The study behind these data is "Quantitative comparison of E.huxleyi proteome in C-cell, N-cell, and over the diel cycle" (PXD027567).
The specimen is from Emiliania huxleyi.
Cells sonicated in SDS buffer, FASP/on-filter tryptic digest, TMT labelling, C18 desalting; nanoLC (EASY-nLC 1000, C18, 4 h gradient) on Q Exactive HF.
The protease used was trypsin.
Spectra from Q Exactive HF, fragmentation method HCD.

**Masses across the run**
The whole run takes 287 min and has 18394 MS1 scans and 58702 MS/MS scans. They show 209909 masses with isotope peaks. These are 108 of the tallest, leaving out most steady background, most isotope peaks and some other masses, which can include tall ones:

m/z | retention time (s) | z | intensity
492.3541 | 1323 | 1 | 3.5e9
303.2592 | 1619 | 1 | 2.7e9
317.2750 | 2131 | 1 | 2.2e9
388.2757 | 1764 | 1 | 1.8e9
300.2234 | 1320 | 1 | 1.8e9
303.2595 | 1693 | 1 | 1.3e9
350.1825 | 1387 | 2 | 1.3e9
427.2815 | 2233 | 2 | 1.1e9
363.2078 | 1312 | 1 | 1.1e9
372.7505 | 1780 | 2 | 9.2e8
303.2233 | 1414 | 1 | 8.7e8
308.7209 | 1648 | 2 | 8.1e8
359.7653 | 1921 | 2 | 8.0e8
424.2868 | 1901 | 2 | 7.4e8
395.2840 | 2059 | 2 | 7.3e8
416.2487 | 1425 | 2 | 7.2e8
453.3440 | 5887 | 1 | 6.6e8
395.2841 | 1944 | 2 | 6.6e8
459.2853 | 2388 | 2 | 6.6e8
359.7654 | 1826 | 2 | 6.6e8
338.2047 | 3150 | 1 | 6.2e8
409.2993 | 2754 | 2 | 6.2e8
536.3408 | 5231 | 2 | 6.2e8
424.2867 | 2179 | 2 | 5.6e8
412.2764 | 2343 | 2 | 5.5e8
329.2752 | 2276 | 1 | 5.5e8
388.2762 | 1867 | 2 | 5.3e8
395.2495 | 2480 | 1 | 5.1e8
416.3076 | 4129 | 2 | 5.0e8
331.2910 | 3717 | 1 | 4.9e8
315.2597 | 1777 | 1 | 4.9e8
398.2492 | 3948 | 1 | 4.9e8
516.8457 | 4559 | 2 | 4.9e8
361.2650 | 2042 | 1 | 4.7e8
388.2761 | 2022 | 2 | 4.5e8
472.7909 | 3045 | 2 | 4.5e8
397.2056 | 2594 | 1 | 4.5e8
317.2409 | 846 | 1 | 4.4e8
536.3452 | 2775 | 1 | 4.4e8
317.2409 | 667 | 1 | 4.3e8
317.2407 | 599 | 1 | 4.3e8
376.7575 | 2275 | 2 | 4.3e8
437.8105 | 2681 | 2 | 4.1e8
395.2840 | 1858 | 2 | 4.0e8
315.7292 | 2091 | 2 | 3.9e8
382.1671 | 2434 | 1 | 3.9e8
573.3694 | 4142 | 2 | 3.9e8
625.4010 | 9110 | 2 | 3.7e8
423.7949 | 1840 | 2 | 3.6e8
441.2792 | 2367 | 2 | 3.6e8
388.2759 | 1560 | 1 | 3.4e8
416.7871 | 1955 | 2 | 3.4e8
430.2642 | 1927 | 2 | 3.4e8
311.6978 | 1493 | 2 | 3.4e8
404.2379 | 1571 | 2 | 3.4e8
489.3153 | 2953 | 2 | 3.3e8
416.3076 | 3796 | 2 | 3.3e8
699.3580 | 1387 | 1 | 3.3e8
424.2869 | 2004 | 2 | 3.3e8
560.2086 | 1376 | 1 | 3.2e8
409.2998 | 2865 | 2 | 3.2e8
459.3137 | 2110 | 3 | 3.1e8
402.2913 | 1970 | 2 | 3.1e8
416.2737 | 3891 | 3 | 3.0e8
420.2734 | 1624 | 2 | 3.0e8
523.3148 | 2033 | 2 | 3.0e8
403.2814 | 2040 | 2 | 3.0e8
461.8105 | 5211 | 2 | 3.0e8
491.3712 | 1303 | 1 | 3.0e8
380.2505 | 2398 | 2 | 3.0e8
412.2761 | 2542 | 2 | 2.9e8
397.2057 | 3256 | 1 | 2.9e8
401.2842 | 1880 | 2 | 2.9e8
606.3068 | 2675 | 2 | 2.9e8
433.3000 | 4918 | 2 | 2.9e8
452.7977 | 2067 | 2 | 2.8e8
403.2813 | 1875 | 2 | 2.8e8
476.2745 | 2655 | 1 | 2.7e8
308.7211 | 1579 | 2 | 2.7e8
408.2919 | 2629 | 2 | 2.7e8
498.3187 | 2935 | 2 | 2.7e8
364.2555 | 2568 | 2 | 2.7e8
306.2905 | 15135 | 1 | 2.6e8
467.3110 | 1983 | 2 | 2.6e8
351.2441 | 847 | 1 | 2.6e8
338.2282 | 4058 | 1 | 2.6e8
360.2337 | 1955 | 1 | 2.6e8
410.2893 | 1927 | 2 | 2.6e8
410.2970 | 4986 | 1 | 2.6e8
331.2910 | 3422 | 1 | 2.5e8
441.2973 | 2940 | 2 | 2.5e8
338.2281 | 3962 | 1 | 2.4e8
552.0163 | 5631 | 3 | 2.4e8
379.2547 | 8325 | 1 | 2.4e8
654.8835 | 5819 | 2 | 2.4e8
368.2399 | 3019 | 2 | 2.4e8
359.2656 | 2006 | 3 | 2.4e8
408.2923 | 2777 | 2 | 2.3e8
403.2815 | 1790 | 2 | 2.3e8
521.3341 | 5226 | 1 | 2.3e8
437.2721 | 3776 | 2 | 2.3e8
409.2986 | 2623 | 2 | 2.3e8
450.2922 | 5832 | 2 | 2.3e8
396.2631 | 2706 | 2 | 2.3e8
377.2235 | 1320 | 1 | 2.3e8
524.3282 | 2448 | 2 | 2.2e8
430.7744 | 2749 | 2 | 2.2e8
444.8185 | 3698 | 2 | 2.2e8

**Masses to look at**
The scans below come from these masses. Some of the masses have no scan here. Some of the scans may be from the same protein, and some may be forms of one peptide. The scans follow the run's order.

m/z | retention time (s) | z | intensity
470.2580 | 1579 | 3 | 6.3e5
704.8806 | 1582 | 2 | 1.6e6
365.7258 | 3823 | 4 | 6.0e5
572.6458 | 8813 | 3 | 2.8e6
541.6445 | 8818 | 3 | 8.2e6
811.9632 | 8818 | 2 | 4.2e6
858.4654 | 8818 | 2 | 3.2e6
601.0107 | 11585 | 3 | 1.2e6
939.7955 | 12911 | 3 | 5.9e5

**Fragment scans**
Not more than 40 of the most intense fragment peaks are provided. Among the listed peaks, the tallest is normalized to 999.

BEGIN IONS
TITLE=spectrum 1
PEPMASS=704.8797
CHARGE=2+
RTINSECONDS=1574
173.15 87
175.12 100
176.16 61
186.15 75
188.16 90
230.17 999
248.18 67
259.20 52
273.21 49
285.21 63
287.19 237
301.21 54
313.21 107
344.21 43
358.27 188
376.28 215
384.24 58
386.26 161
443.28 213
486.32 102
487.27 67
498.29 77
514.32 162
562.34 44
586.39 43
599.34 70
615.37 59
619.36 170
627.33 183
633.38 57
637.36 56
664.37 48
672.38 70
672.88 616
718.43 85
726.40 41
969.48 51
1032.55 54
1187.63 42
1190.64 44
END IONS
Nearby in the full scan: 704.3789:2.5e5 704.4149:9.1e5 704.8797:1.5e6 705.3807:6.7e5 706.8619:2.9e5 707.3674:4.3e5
Proposed sequence: [+229.1629]-M[+15.9949]ANEVGGEK[+229.1629]
Certainty: 0.90
Protein: Nodulation protein E (EMIHUDRAFT_461962, R1D916)
Fragment assignments: 230.17 = intact tag | 358.27 = y1-H2O | 376.28 = y1 | 384.24 = b2-CH4SO | 498.29 = b3-CH4SO | 562.34 = y3 | 619.36 = y4 | 627.33 = b4-CH4SO | 672.88 = parent-CH4SO 2+ | 718.43 = y5 | 726.40 = b5-CH4SO | 969.48 = b8-CH4SO | 1032.55 = y8

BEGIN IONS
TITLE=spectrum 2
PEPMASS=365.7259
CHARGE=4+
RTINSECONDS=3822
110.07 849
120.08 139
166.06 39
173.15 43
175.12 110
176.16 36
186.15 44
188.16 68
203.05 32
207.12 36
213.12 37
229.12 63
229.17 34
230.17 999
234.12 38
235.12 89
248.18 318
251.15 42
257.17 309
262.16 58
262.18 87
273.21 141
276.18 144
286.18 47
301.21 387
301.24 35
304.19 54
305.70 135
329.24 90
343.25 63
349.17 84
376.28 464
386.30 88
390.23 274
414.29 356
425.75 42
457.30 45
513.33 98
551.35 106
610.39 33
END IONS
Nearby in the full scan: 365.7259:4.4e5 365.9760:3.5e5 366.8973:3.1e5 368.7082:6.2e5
Proposed sequence: [+229.1629]-ALHLDAPHK[+229.1629]
Certainty: 0.99
Protein: Carboxypeptidase (EMIHUDRAFT_311906, R1DDY2)
Fragment assignments: 110.07 = immonium H | 207.12 = int. PH-CO | 229.12 = int. LD | 230.17 = intact tag | 235.12 = int. PH | 251.15 = int. LH | 257.17 = y2 2+ | 273.21 = a1 | 276.18 = b3 2+ | 301.21 = b1 | 305.70 = y3 2+ | 376.28 = y1 | 386.30 = a2 | 390.23 = b5 2+ | 414.29 = b2 | 425.75 = b6 2+ | 513.33 = y2 | 551.35 = b3 | 610.39 = y3

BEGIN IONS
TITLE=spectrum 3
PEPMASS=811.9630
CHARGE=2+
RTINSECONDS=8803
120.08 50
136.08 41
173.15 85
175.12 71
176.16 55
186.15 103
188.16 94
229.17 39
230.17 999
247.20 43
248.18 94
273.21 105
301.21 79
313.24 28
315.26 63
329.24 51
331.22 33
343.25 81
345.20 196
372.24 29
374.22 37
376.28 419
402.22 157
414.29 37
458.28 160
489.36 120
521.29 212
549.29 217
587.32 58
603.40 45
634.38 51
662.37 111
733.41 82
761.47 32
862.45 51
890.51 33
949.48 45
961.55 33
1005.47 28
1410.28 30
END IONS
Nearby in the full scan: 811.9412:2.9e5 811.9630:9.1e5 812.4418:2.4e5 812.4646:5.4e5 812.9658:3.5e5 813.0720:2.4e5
Proposed sequence: [+229.1629]-DGFLAESANIK[+229.1629]
Certainty: 0.99
Protein: Nodulation protein E (EMIHUDRAFT_461962, R1D916)
Fragment assignments: 120.08 = immonium F | 230.17 = intact tag | 345.20 = b1 | 374.22 = a2 | 376.28 = y1 | 402.22 = b2 | 489.36 = y2 | 521.29 = a3 | 549.29 = b3 | 603.40 = y3 | 634.38 = a4 | 662.37 = b4 | 733.41 = b5 | 761.47 = y5 | 862.45 = b6 | 890.51 = y6 | 949.48 = b7 | 961.55 = y7

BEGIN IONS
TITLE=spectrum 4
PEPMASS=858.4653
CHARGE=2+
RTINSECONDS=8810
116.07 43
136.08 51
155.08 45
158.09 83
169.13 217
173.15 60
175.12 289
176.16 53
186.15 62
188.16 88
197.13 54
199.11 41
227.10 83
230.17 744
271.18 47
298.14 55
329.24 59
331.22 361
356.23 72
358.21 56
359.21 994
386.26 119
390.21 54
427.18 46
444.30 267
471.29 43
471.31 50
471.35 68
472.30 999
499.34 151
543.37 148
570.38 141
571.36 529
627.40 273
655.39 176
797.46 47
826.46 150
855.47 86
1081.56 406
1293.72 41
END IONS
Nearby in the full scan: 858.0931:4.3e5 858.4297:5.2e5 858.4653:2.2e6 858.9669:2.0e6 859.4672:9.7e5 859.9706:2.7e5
Proposed sequence: [+229.1629]-ELVPEAEGM[+15.9949]NILR
Certainty: 0.90
Protein: Nodulation protein E (EMIHUDRAFT_461962, R1D916)
Fragment assignments: 158.09 = y1-NH3 | 169.13 = int. VP-CO | 175.12 = y1 | 197.13 = int. VP | 199.11 = int. PE-CO | 227.10 = int. PE | 230.17 = intact tag | 271.18 = y2-NH3 | 298.14 = int. PEA | 331.22 = a1 | 359.21 = b1 | 427.18 = int. PEAE | 444.30 = a2 | 472.30 = b2 | 543.37 = a3 | 571.36 = b3 | 655.39 = y6-CH4SO | 797.46 = b5 | 826.46 = parent-CH4SO 2+ | 855.47 = y8-CH4SO | 1081.56 = y10-CH4SO | 1293.72 = y12-CH4SO
Another precursor seems to contribute: [+229.1629]-VGIAGPM[+15.9949]TGPVAQYGDM[+15.9949]QFSGAR (3+, m/z 857.76): 386.26 = b2 | 390.21 = y4 | 499.34 = b3 | 570.38 = b4 | 627.40 = b5

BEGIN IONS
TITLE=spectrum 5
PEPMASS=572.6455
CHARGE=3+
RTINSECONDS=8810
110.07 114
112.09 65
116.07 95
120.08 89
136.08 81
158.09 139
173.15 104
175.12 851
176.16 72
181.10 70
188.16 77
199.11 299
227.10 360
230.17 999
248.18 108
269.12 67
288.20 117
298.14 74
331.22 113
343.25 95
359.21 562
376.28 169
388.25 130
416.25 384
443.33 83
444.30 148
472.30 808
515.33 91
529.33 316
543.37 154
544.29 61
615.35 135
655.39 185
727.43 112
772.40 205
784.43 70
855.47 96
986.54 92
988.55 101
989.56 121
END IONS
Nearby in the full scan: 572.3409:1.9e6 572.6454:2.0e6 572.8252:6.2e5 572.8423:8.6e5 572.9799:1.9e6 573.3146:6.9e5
The same neutral mass as scan 4, in a different charge state and at about the same time. Recurring here: that scan's b1, b2 and y1.
Proposed sequence: [+229.1629]-ELVPEAEGM[+15.9949]NILR
Certainty: 0.90
Protein: Nodulation protein E (EMIHUDRAFT_461962, R1D916)
Fragment assignments: 112.09 = immonium R-NH3 | 158.09 = y1-NH3 | 175.12 = y1 | 230.17 = intact tag | 288.20 = y2 | 298.14 = int. PEA | 331.22 = a1 | 359.21 = b1 | 444.30 = a2 | 472.30 = b2 | 515.33 = y4 | 543.37 = a3 | 655.39 = y6-CH4SO | 784.43 = y7-CH4SO | 855.47 = y8-CH4SO

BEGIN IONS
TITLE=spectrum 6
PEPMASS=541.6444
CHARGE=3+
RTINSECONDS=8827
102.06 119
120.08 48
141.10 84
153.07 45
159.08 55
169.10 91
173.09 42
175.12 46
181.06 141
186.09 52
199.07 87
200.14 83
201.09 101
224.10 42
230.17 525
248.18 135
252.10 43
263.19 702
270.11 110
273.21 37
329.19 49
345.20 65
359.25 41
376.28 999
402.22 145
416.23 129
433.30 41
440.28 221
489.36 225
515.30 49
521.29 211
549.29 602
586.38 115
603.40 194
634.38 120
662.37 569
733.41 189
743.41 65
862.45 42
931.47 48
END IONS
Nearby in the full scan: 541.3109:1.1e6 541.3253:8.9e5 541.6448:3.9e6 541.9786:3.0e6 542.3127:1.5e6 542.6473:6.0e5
The same neutral mass as scan 3, in a different charge state and at about the same time. Shared peaks include that scan's b2, b3, b4, b5, b6, y1, y2 and y3.
Proposed sequence: [+229.1629]-DGFLAESANIK[+229.1629]
Certainty: 0.99
Protein: Nodulation protein E (EMIHUDRAFT_461962, R1D916)
Fragment assignments: 102.06 = immonium E | 120.08 = immonium F | 159.08 = int. SA | 173.09 = int. AE-CO | 186.09 = int. AN | 201.09 = int. AE | 230.17 = intact tag | 345.20 = b1 | 359.25 = y1-NH3 | 376.28 = y1 | 402.22 = b2 | 489.36 = y2 | 521.29 = a3 | 549.29 = b3 | 586.38 = y3-NH3 | 603.40 = y3 | 634.38 = a4 | 662.37 = b4 | 733.41 = b5 | 862.45 = b6 | 931.47 = b7-H2O

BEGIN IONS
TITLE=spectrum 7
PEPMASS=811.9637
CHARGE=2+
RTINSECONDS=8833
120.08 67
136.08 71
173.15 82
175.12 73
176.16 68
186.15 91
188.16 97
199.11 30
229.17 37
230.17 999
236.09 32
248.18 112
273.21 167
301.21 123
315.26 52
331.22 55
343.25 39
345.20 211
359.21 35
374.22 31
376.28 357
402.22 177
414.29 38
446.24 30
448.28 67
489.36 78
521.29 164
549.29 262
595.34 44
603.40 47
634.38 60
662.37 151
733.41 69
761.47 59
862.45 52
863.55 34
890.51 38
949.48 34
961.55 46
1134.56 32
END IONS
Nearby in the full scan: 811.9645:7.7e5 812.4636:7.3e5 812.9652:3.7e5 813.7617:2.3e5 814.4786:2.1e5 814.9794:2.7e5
The same precursor as scan 3. Shared peaks include scan 3's b6, b7, y1, y2, y3, y5, y6 and y7.
Proposed sequence: [+229.1629]-DGFLAESANIK[+229.1629]
Certainty: 0.99
Protein: Nodulation protein E (EMIHUDRAFT_461962, R1D916)
Fragment assignments: 120.08 = immonium F | 230.17 = intact tag | 345.20 = b1 | 374.22 = a2 | 376.28 = y1 | 402.22 = b2 | 489.36 = y2 | 521.29 = a3 | 549.29 = b3 | 603.40 = y3 | 634.38 = a4 | 662.37 = b4 | 733.41 = b5 | 761.47 = y5 | 862.45 = b6 | 890.51 = y6 | 949.48 = b7 | 961.55 = y7 | 1134.56 = b9

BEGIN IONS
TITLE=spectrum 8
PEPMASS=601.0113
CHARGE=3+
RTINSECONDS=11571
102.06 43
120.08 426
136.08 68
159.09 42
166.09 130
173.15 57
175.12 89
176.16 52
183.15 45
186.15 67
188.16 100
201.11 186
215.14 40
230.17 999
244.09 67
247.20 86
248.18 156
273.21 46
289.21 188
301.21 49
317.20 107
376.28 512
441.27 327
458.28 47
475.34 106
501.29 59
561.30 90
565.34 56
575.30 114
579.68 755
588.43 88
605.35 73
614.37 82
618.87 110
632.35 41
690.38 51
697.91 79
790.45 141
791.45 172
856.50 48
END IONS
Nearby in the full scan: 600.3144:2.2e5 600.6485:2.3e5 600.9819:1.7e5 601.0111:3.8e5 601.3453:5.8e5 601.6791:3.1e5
Proposed sequence: no peptide assigned

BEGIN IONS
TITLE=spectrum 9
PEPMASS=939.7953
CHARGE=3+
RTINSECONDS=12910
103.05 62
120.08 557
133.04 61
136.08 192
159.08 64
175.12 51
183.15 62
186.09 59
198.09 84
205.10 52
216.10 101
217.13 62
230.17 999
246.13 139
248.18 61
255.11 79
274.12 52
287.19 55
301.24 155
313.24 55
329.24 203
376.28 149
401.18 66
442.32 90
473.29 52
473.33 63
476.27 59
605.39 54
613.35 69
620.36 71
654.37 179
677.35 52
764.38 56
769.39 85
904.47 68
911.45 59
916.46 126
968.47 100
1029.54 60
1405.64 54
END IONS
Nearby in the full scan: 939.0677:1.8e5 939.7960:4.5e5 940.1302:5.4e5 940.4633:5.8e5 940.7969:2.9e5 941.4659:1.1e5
Proposed sequence: [+229.1629]-VM[+15.9949]SNSFGFGGTNAC[+57.0215]LIFDK[+229.1629]YD
Certainty: 0.99
Protein: Nodulation protein E (EMIHUDRAFT_461962, R1D916)
Fragment assignments: 120.08 = immonium F | 133.04 = immonium C(cam) | 136.08 = immonium Y | 198.09 = int. GGT-H2O | 216.10 = int. GGT | 230.17 = intact tag | 301.24 = a1 | 329.24 = b1 | 476.27 = b2 | 613.35 = b4-CH4SO | 620.36 = int. FDK[+229.1629] | 654.37 = y3 | 677.35 = b4 | 764.38 = b5 | 769.39 = y4 | 904.47 = b7-CH4SO | 911.45 = b6 | 916.46 = y5 | 968.47 = b7 | 1029.54 = y6

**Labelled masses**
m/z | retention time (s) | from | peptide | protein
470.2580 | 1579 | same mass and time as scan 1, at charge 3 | [+229.1629]-M[+15.9949]ANEVGGEK[+229.1629] | Nodulation protein E (R1D916)
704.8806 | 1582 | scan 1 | [+229.1629]-M[+15.9949]ANEVGGEK[+229.1629] | Nodulation protein E (R1D916)
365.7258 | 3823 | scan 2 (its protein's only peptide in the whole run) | [+229.1629]-ALHLDAPHK[+229.1629] | Carboxypeptidase (R1DDY2) (rests on one peptide)
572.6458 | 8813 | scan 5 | [+229.1629]-ELVPEAEGM[+15.9949]NILR | Nodulation protein E (R1D916)
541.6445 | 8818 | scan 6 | [+229.1629]-DGFLAESANIK[+229.1629] | Nodulation protein E (R1D916)
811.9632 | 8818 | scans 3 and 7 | [+229.1629]-DGFLAESANIK[+229.1629] | Nodulation protein E (R1D916)
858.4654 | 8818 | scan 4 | [+229.1629]-ELVPEAEGM[+15.9949]NILR | Nodulation protein E (R1D916)
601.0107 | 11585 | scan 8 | unknown | -
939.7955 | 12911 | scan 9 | [+229.1629]-VM[+15.9949]SNSFGFGGTNAC[+57.0215]LIFDK[+229.1629]YD | Nodulation protein E (R1D916)

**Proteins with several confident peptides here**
- Scans 1, 3, 4, 5, 6, 7 and 9: 4 peptides of Nodulation protein E (EMIHUDRAFT_461962, R1D916). These scans cover residues 314-322, 386-409 and 419-439 of its 439 residues.